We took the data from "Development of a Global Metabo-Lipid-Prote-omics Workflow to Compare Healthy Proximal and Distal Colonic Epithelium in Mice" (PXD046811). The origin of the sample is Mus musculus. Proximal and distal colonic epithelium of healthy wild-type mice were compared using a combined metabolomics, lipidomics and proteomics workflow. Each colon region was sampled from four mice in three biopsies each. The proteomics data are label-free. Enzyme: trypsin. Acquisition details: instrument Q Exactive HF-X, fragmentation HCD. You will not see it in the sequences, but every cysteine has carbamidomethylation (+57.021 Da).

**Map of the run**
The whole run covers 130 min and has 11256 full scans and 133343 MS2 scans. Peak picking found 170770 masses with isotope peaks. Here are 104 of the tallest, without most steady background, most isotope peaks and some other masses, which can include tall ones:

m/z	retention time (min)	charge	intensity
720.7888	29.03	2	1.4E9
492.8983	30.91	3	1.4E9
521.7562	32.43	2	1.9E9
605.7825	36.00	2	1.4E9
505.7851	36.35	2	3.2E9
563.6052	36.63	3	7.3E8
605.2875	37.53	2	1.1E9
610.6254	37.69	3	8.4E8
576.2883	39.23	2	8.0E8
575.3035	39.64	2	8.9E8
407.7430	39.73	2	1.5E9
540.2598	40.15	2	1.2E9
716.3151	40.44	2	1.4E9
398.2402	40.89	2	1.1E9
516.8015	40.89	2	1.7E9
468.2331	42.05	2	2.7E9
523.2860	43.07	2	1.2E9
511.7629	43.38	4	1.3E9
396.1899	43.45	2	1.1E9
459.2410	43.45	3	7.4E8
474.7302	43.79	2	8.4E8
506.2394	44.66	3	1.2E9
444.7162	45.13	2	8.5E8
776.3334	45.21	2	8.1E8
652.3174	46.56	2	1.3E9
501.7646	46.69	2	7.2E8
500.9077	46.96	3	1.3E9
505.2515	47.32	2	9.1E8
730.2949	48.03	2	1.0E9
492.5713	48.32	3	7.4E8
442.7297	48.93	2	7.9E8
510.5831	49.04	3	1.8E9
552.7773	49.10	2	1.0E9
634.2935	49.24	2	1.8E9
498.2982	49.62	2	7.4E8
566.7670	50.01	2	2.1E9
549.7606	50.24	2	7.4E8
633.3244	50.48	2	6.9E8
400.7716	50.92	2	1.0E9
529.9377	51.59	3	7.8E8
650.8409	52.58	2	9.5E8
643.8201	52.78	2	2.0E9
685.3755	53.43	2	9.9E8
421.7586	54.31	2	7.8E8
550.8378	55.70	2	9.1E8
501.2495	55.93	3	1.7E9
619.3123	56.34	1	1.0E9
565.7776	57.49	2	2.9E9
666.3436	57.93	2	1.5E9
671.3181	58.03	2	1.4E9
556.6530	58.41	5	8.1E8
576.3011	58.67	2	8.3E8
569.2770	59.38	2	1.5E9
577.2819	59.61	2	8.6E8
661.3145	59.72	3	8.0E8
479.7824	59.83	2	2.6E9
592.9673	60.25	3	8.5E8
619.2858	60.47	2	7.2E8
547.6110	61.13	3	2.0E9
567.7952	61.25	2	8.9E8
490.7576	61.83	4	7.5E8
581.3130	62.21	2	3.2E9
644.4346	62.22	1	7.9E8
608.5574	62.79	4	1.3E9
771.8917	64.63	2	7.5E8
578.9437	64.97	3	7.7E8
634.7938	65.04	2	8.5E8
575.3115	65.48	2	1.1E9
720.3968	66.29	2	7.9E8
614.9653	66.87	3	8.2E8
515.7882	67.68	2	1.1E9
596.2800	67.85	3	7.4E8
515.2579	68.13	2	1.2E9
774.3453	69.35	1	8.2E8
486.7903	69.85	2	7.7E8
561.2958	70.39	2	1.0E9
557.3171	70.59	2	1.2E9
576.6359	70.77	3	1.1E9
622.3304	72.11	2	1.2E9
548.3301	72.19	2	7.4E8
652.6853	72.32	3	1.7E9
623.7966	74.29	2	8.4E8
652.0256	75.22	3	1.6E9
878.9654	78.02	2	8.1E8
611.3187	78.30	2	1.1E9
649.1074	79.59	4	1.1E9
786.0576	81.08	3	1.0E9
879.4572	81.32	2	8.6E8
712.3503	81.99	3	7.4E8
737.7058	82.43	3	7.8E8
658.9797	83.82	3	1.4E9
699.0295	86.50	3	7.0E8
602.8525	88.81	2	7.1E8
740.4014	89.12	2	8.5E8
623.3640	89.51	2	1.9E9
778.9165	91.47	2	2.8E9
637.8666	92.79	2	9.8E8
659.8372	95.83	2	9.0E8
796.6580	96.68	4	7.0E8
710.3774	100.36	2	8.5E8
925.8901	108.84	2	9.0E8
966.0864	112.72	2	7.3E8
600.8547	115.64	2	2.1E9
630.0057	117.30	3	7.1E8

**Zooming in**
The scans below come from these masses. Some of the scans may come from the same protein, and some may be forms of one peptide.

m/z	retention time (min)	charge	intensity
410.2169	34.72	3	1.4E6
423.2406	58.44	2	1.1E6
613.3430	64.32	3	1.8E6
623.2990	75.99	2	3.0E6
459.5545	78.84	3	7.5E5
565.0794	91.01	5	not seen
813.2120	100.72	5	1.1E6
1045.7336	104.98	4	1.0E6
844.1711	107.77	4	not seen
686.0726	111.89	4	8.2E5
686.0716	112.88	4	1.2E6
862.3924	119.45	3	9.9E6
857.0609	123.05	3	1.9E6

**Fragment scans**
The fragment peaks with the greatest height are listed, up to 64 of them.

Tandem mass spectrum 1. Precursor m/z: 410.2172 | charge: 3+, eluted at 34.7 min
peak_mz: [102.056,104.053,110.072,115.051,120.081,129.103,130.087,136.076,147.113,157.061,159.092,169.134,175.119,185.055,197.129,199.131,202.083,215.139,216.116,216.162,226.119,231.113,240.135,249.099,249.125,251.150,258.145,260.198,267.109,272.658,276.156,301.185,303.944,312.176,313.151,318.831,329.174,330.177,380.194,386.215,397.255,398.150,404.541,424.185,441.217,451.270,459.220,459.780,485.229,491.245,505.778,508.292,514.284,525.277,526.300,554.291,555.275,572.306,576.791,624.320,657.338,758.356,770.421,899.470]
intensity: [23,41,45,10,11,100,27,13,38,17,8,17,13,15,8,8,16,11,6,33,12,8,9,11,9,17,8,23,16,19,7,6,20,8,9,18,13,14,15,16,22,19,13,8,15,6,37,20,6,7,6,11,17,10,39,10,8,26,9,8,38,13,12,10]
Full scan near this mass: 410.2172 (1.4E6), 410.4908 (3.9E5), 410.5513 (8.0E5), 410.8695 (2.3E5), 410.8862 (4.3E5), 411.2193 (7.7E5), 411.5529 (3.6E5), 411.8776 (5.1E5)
ID: SNKEIMEHIK
Conf.: 99%
Close rivals: none in contention
From: Small ribosomal subunit protein mS25 (Mrps25, Q9D125)
Peak annotations:
102.056: immonium E
104.053: immonium M
110.072: immonium H
129.103: y1-H2O
130.087: y1-NH3
147.113: y1
185.055: b2-NH3
199.131: y3++
202.083: b2
240.135: internal KE-H2O
249.099: internal EH-H2O
251.150: internal HI
258.145: internal KE
260.198: y2
267.109: internal EH
313.151: b3-NH3
329.174: y5++
330.177: b3
380.194: internal EHI
397.255: y3
398.150: internal MEH
404.541: parent-NH3+++
441.217: b4-H2O
459.220: b4
485.229: b8++
505.778: y8-NH3++
508.292: y4-H2O
514.284: y8++
526.300: y4
554.291: b5-H2O
555.275: b5-NH3
572.306: b5
657.338: y5
770.421: y6
899.470: y7

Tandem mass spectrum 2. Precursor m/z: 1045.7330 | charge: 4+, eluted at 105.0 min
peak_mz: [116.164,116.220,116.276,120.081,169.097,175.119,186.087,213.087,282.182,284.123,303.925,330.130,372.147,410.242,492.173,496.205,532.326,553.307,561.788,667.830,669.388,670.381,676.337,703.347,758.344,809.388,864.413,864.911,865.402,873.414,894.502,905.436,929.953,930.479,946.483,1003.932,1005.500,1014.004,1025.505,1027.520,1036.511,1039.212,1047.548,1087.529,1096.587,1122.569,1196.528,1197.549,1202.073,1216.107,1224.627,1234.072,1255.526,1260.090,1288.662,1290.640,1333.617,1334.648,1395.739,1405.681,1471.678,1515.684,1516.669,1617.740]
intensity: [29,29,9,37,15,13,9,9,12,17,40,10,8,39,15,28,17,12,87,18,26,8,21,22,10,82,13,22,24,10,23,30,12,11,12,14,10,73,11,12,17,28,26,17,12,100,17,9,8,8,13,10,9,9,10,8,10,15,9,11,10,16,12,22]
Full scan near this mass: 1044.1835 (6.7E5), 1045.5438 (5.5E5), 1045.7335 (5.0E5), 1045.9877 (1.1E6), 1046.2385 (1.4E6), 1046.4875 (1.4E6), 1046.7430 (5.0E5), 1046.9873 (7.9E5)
ID: ANGEVNPHYDGTFLFDNDFPALQPDAPDPGPSDHPLFR
Conf.: 90%
Close rivals: none in contention
From: Galactose-1-phosphate uridylyltransferase (Galt, Q03249)
Peak annotations:
120.081: immonium F
169.097: internal PA
175.119: y1
186.087: b2
213.087: internal PD
282.182: internal PAL
284.123: internal PDA
372.147: b4
410.242: internal PALQ
492.173: internal FDND
496.205: internal PDAPD
532.326: y4
561.788: y10++
667.830: y12++
669.388: y5
676.337: y19+++
703.347: y13++
758.344: b14++
809.388: y15++
864.413: y16-H2O++
864.911: y16-NH3++
873.414: y16++
929.953: y17++
1003.932: b18++
1005.500: y19-NH3++
1014.004: y19++
1025.505: y9
1087.529: y20++
1122.569: y10
1202.073: y22++
1255.526: b12
1334.648: y12
1405.681: y13
1515.684: b14
1617.740: y15

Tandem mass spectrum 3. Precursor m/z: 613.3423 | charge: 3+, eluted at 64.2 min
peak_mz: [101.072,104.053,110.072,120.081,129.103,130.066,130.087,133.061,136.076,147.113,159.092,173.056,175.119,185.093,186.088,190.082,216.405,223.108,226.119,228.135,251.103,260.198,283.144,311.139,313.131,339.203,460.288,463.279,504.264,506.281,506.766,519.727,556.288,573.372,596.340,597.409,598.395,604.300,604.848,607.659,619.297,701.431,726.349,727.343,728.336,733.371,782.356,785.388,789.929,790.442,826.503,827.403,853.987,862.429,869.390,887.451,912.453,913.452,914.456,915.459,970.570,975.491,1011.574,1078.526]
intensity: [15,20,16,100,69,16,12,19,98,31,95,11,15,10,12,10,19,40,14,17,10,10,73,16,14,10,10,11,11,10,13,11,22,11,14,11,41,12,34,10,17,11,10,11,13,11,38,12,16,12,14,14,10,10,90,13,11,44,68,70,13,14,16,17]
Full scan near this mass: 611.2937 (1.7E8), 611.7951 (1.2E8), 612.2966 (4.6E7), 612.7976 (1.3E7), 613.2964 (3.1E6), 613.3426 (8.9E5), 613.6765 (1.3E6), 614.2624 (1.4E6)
ID: MKRPWQGQVEPQLLK
Conf.: 99%
Close rivals: none in contention
From: Galactose-1-phosphate uridylyltransferase (Galt, Q03249)
Peak annotations:
101.072: immonium Q
104.053: immonium M
129.103: y1-H2O
130.087: y1-NH3
147.113: y1
159.092: immonium W
260.198: y2
339.203: internal PQL
506.766: b8++
556.288: b9++
598.395: y5
607.659: parent-NH3+++
733.371: b12++
789.929: b13++
826.503: y7
853.987: y14++
1011.574: y9

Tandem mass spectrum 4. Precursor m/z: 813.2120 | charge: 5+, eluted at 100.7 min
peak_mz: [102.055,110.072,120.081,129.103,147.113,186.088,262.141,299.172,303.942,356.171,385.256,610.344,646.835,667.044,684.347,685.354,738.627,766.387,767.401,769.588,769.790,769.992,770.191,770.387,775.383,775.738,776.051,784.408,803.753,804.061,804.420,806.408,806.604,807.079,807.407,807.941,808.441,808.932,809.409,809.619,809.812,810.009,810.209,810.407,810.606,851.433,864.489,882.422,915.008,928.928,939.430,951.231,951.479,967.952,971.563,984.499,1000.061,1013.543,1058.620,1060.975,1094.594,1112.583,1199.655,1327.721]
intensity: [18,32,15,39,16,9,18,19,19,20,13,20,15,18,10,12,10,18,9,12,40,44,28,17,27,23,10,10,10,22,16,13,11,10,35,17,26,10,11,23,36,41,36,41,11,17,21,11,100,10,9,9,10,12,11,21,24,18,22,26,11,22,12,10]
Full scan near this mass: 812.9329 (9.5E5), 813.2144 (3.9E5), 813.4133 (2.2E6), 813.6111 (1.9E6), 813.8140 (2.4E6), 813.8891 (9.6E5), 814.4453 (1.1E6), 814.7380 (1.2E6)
ID: FAHTNIESLVKEYDDN[Deamidated]GEGITIFRPLHLANKFEDK
Conf.: 85%
Close rivals: none in contention
From: Protein disulfide-isomerase A3 (Pdia3, P27773)
Peak annotations:
102.055: immonium E
110.072: immonium H
120.081: immonium F
129.103: y1-H2O
147.113: y1
262.141: y2
299.172: internal LAN
356.171: b3
610.344: y15+++
667.044: y17+++
684.347: b6
685.354: b12++
767.401: y20+++
769.588: y33^5
769.790: y33^5 isotope
769.992: y33^5 2nd isotope
770.191: y33^5 3rd isotope
807.941: y13++
808.441: y13++ isotope
809.619: parent-H2O^5
809.812: parent-NH3^5
810.009: parent-NH3^5 isotope
810.209: parent-NH3^5 2nd isotope
810.407: parent-NH3^5 3rd isotope
851.433: y7
864.489: y14++
882.422: b8-H2O
915.008: y15++
939.430: b16++
967.952: b17++
971.563: y16++
1000.061: y17++
1060.975: b19++
1112.583: b10

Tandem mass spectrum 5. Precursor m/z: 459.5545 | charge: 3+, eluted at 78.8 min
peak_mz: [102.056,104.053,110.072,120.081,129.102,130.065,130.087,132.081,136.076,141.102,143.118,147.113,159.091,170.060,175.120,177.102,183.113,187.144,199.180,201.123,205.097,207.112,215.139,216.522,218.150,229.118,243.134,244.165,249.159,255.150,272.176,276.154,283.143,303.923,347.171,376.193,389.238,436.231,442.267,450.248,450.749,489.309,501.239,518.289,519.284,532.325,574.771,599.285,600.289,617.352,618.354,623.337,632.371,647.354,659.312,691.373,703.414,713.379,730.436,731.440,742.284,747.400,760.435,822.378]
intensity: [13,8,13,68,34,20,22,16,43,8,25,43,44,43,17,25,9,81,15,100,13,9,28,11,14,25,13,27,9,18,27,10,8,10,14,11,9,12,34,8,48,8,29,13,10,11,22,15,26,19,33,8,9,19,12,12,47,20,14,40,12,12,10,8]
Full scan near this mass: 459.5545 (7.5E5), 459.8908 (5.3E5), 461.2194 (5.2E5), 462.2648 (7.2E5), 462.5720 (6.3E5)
ID: DLFS[Dehydrated]DGHSEFLK
Conf.: 20%
Close rivals: DLFSD[Dehydrated]GHSEFLK, 15%
From: Protein disulfide-isomerase A3 (Pdia3, P27773), if the peptide is right
Peak annotations for the first candidate:
102.056: immonium E
110.072: immonium H
120.081: immonium F
129.102: y1-H2O
130.087: y1-NH3
147.113: y1
201.123: a2
229.118: b2
501.239: y9++
519.284: y4-NH3
574.771: y10++
623.337: y5

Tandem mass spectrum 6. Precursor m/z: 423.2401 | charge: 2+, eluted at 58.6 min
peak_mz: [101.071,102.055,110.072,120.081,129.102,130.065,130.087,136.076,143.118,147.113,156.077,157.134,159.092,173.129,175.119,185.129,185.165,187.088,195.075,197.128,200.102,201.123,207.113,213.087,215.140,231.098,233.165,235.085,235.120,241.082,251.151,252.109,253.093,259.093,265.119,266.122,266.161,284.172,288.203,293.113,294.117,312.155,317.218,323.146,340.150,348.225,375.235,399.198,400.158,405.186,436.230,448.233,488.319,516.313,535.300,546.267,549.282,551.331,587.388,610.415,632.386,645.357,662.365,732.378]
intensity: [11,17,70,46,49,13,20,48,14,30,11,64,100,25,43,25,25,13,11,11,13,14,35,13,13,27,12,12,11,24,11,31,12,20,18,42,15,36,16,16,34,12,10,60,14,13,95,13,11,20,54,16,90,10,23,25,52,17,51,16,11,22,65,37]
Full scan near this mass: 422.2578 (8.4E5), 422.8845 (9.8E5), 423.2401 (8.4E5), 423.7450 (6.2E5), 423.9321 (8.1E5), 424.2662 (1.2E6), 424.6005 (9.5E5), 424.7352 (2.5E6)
ID: EEVLSLR
Conf.: 99%
Close rivals: none in contention
From: Conserved oligomeric Golgi complex subunit 2 (Cog2, Q921L5)
Peak annotations:
102.055: a1
175.119: y1
231.098: a2
241.082: b2-H2O
259.093: b2
288.203: y2
340.150: b3-H2O
375.235: y3
488.319: y4
587.388: y5
Probable second peptide in the scan: NHALVWFDHK, charge 3, m/z 422.88; its peaks: y1 147.113, b2 252.109, y2 284.172, b3 323.146, y3 399.198, b4 436.230, b5 535.300, y4 546.267

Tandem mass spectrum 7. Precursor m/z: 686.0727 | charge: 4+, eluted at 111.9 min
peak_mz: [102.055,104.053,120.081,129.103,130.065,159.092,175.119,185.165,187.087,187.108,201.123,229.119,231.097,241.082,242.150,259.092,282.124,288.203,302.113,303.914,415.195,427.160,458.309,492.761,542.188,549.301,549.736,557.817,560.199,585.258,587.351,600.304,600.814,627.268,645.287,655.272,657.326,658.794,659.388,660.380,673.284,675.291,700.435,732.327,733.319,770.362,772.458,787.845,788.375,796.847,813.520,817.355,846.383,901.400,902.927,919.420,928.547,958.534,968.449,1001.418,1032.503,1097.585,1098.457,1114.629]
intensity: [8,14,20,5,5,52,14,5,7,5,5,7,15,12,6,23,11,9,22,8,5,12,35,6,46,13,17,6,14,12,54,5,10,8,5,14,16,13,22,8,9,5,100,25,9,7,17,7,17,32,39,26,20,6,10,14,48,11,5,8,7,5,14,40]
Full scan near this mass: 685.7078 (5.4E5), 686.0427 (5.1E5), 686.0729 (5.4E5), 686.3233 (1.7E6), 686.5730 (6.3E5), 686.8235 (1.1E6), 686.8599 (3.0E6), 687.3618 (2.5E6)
ID: VSDTGSAGLM[Oxidation]LVEFFAPWCGHCKR
Conf.: 80%
Close rivals: VSDTGSAGLMLVEFFAPW[Oxidation]CGHCKR, 5%
From: Protein disulfide-isomerase A3 (Pdia3, P27773)
Peak annotations for the first candidate:
102.055: immonium E
104.053: immonium M
120.081: immonium F
159.092: immonium W
175.119: y1
187.108: b2
600.304: y4
657.326: y5
675.291: b8
770.362: b9-H2O
788.375: b9
817.355: y6
968.449: y15-H2O++
Probable second peptide in the scan: EEWDIIEGLIR, charge 2, m/z 686.86; its peaks: b2 259.092, y2 288.203, y4 458.309, b4 560.199, y5 587.351, b5 673.284, y6 700.435, y7 813.520, y8 928.547, y9 1114.629

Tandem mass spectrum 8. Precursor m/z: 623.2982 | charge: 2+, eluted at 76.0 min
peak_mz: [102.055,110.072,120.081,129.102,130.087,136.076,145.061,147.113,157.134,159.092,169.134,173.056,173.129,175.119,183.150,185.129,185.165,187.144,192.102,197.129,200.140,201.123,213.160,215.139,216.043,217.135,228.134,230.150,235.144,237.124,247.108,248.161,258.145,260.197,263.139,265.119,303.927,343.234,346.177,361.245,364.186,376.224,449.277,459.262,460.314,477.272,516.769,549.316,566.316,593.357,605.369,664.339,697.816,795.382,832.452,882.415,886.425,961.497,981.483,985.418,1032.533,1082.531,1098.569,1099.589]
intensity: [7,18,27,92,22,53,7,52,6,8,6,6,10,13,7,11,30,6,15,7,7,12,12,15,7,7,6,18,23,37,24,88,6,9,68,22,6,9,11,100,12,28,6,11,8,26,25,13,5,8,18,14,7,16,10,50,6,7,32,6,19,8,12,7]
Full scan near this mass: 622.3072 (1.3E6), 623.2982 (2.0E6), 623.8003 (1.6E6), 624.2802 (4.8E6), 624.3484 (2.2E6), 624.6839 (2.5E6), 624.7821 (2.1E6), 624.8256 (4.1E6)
ID: YTVSMDFVQR
Conf.: 99%
Close rivals: none in contention
From: Conserved oligomeric Golgi complex subunit 2 (Cog2, Q921L5)
Peak annotations:
120.081: immonium F
136.076: immonium Y
175.119: y1
237.124: a2
247.108: b2-H2O
265.119: b2
346.177: b3-H2O
364.186: b3
549.316: y4
664.339: y5
795.382: y6
882.415: y7
981.483: y8
1082.531: y9

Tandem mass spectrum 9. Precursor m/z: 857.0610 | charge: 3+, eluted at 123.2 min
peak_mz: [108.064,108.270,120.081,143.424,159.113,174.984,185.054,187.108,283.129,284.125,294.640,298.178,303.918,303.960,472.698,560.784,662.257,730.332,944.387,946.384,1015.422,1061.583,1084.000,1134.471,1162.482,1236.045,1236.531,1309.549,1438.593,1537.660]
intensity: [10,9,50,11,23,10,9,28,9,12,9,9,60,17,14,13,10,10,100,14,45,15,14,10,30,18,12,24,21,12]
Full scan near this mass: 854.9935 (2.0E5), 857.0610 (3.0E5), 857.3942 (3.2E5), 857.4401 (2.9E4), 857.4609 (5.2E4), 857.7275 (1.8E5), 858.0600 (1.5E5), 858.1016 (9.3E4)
ID: VSDTGSAGLMLVEFFAPWCGHCK
Conf.: 90%
Close rivals: none in contention
From: Protein disulfide-isomerase A3 (Pdia3, P27773)
Peak annotations:
120.081: immonium F
159.113: a2
187.108: b2
284.125: b3-H2O
472.698: y7++
944.387: y7
1015.422: y8
1084.000: y19++
1162.482: y9
1309.549: y10
1438.593: y11
1537.660: y12

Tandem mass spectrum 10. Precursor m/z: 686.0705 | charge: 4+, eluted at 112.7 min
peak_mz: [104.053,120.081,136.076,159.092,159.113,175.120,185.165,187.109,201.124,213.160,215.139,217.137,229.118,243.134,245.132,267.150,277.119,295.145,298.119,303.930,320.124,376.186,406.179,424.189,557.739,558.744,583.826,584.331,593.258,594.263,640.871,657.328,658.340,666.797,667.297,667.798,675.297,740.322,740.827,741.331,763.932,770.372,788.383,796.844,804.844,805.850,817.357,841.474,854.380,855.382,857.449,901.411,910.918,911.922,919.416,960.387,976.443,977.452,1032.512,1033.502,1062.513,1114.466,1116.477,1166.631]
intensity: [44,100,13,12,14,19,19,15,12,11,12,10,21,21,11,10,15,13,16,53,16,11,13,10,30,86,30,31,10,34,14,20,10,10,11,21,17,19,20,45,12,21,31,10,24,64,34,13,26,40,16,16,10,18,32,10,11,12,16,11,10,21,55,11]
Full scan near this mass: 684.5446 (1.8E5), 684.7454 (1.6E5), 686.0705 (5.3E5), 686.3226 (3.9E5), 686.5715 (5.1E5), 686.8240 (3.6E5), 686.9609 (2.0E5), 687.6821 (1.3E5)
Relative to scan 9, this peptide measures about 172.09 Da heavier. Shared peaks include scan 9's b2. Shifted by that mass, divided by the ion's charge: scan 9's y7 to 1116.477 (y8 here), y7++ to 558.744 (y8++ here).
ID: VSDTGSAGLMLVEFFAPW[Oxidation]CGHCKR
Conf.: 85%
Close rivals: VSDTGSAGLMLVEFFAP[Oxidation]WCGHCKR, 10%
From: Protein disulfide-isomerase A3 (Pdia3, P27773)
Peak annotations for the first candidate:
104.053: immonium M
120.081: immonium F
159.092: immonium W
159.113: a2
175.120: y1
185.165: internal LV-CO
187.109: b2
201.124: internal VE-CO
213.160: internal LV
217.137: internal LM-CO
229.118: internal VE
245.132: internal LM
267.150: internal FF-CO
277.119: internal EF
295.145: internal FF
376.186: internal VEF
406.179: internal EFF-H2O
424.189: internal EFF
558.744: y8++
594.263: y9++
657.328: y5
667.798: y10++
675.297: b8
741.331: y11++
770.372: b9-H2O
788.383: b9
796.844: y12-H2O++
805.850: y12++
817.357: y6
855.382: y13++
901.411: b10-H2O
911.922: y14++
919.416: b10
977.452: y15++
1032.512: b11
1062.513: y17++
1116.477: y8

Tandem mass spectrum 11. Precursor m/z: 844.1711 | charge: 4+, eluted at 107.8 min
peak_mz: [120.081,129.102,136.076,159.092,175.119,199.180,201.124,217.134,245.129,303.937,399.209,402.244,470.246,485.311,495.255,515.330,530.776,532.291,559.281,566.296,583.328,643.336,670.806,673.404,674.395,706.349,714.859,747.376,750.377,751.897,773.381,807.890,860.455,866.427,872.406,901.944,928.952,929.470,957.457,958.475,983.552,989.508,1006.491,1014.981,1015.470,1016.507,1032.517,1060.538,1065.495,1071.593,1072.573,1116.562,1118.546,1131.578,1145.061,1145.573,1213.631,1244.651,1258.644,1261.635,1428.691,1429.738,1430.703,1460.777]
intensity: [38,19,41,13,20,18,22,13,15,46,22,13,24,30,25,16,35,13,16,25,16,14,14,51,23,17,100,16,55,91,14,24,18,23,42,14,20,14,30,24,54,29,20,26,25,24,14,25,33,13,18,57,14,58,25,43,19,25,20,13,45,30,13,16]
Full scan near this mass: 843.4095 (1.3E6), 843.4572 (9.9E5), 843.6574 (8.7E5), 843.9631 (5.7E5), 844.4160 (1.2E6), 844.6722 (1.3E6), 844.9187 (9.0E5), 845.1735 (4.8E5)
ID: FREVAGSLEAALTDGLEDAPAGSPYCLLASHR
Conf.: 99%
Close rivals: none in contention
From: Conserved oligomeric Golgi complex subunit 2 (Cog2, Q921L5)
Peak annotations:
120.081: immonium F
136.076: immonium Y
175.119: y1
201.124: internal SL
399.209: y3
470.246: y4
495.255: b9++
530.776: b10++
532.291: b4
566.296: b11++
583.328: y5
706.349: y13-NH3++
714.859: y13++
747.376: b7
750.377: y14++
807.890: y15++
860.455: b8
872.406: y16++
928.952: y17++
957.457: y18++
989.508: b9
1014.981: y19++
1060.538: b10
1065.495: y20++
1116.562: y9
1131.578: b11
1244.651: b12
1428.691: y13

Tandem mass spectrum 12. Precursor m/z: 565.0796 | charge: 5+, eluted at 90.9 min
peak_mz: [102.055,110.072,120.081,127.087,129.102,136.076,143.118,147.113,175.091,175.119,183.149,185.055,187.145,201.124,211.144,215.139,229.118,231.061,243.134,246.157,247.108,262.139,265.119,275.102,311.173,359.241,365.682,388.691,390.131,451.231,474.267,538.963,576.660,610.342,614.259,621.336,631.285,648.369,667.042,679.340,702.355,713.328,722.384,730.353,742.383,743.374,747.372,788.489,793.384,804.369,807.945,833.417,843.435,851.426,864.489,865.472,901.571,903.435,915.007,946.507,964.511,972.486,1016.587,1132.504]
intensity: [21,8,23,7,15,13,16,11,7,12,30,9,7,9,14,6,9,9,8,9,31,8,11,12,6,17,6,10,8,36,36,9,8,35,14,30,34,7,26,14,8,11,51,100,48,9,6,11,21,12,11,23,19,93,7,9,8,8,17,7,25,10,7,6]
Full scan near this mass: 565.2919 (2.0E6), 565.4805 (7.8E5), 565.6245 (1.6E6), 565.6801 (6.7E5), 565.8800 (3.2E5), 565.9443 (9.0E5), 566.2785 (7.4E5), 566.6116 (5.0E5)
Against scan 4, the neutral mass is about 1240.66 Da lighter. Recurring here: scan 4's y1, y2, y7, y13++, y14++, y15++, y15+++ and y17+++.
ID: EYDDNGEGITIFRPLHLANKFEDK
Conf.: 90%
Close rivals: none in contention
From: Protein disulfide-isomerase A3 (Pdia3, P27773)
Peak annotations:
102.055: a1
110.072: immonium H
120.081: immonium F
129.102: y1-H2O
136.076: immonium Y
147.113: y1
262.139: y2
265.119: a2
275.102: b2-H2O
390.131: b3-H2O
538.963: y13+++
576.660: y14+++
610.342: y15+++
667.042: y17+++
804.369: b14++
807.945: y13++
833.417: y7-H2O
851.426: y7
864.489: y14++
915.007: y15++
946.507: y8-H2O
964.511: y8
Probable second peptide in the scan: KWDSNVIETFDIAR, charge 3, m/z 565.29; its peaks: y1 175.119, y2 246.157, y3 359.241, y4 474.267, y5 621.336, b5 631.285, y6 722.384, b6 730.353, b7 843.435

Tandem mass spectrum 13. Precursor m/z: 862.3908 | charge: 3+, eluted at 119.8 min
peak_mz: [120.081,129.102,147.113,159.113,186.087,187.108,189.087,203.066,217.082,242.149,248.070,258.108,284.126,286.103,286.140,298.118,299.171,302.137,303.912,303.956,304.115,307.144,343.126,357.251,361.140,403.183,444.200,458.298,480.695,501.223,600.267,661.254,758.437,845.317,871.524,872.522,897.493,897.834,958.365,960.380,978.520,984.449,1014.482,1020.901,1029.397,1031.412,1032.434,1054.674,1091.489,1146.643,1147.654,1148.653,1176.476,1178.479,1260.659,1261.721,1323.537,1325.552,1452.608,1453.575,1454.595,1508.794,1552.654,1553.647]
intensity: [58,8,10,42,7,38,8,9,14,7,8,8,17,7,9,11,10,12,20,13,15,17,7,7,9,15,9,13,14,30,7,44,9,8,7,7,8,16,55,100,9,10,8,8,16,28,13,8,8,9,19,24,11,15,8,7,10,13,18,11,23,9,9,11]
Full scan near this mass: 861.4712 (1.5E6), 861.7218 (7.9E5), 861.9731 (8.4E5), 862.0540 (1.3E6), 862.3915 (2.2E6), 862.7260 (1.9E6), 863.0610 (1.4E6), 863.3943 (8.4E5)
Relative to scan 9, this peptide measures about 15.99 Da heavier. Recurring here: that scan's b2. Shifted by that mass, divided by the ion's charge: scan 9's y7 to 960.380, y7++ to 480.695, y8 to 1031.412, y9 to 1178.479, y10 to 1325.552.
ID: VSDTGSAGLMLVEFFAPW[Oxidation]CGHCK
Conf.: 90%
Close rivals: VSDTGSAGLMLVEFFAP[Oxidation]WCGHCK, 10%
From: Protein disulfide-isomerase A3 (Pdia3, P27773)
Peak annotations for the first candidate:
120.081: immonium F
129.102: y1-H2O
147.113: y1
159.113: a2
187.108: b2
189.087: internal DT-CO
203.066: internal SD
217.082: internal DT
242.149: internal AGL
284.126: b3-H2O
286.103: internal SDT-H2O
302.137: b3
304.115: internal SDT
307.144: y2
403.183: b4
444.200: y3
480.695: y7++
501.223: y4
600.267: b7-H2O
661.254: y5
960.380: y7
984.449: y16++
1014.482: b11-H2O
1031.412: y8
1178.479: y9
1325.552: y10
1454.595: y11
1553.647: y12

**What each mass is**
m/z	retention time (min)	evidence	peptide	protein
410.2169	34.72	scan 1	SNKEIMEHIK	Mrps25
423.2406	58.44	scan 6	EEVLSLR	Cog2
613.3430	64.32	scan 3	MKRPWQGQVEPQLLK	Galt
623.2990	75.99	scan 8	YTVSMDFVQR	Cog2
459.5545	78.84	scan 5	DLFS[Dehydrated]DGHSEFLK (only a guess)	Pdia3, if the peptide is right
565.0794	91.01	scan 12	EYDDNGEGITIFRPLHLANKFEDK	Pdia3
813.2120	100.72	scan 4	FAHTNIESLVKEYDDN[Deamidated]GEGITIFRPLHLANKFEDK	Pdia3
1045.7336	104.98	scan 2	ANGEVNPHYDGTFLFDNDFPALQPDAPDPGPSDHPLFR	Galt
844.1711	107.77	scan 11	FREVAGSLEAALTDGLEDAPAGSPYCLLASHR	Cog2
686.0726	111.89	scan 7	VSDTGSAGLM[Oxidation]LVEFFAPWCGHCKR (site uncertain)	Pdia3
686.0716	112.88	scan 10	VSDTGSAGLMLVEFFAPW[Oxidation]CGHCKR (site uncertain)	Pdia3
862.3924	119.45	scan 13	VSDTGSAGLMLVEFFAPW[Oxidation]CGHCK (site uncertain)	Pdia3
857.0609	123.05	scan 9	VSDTGSAGLMLVEFFAPWCGHCK	Pdia3

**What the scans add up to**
- Scans 2 and 3: 2 peptides of Galactose-1-phosphate uridylyltransferase (Galt, Q03249). These scans cover residues 49-63 and 81-118 of its 379 residues.
- Scans 4, 7, 9, 10, 12 and 13: 4 peptides of Protein disulfide-isomerase A3 (Pdia3, P27773). These scans cover residues 39-62 and 184-218 of its 505 residues. Scan 5 may belong here too.
- Scans 6, 8 and 11: 3 peptides of Conserved oligomeric Golgi complex subunit 2 (Cog2, Q921L5). These scans cover residues 97-103, 344-353 and 390-421 of its 731 residues.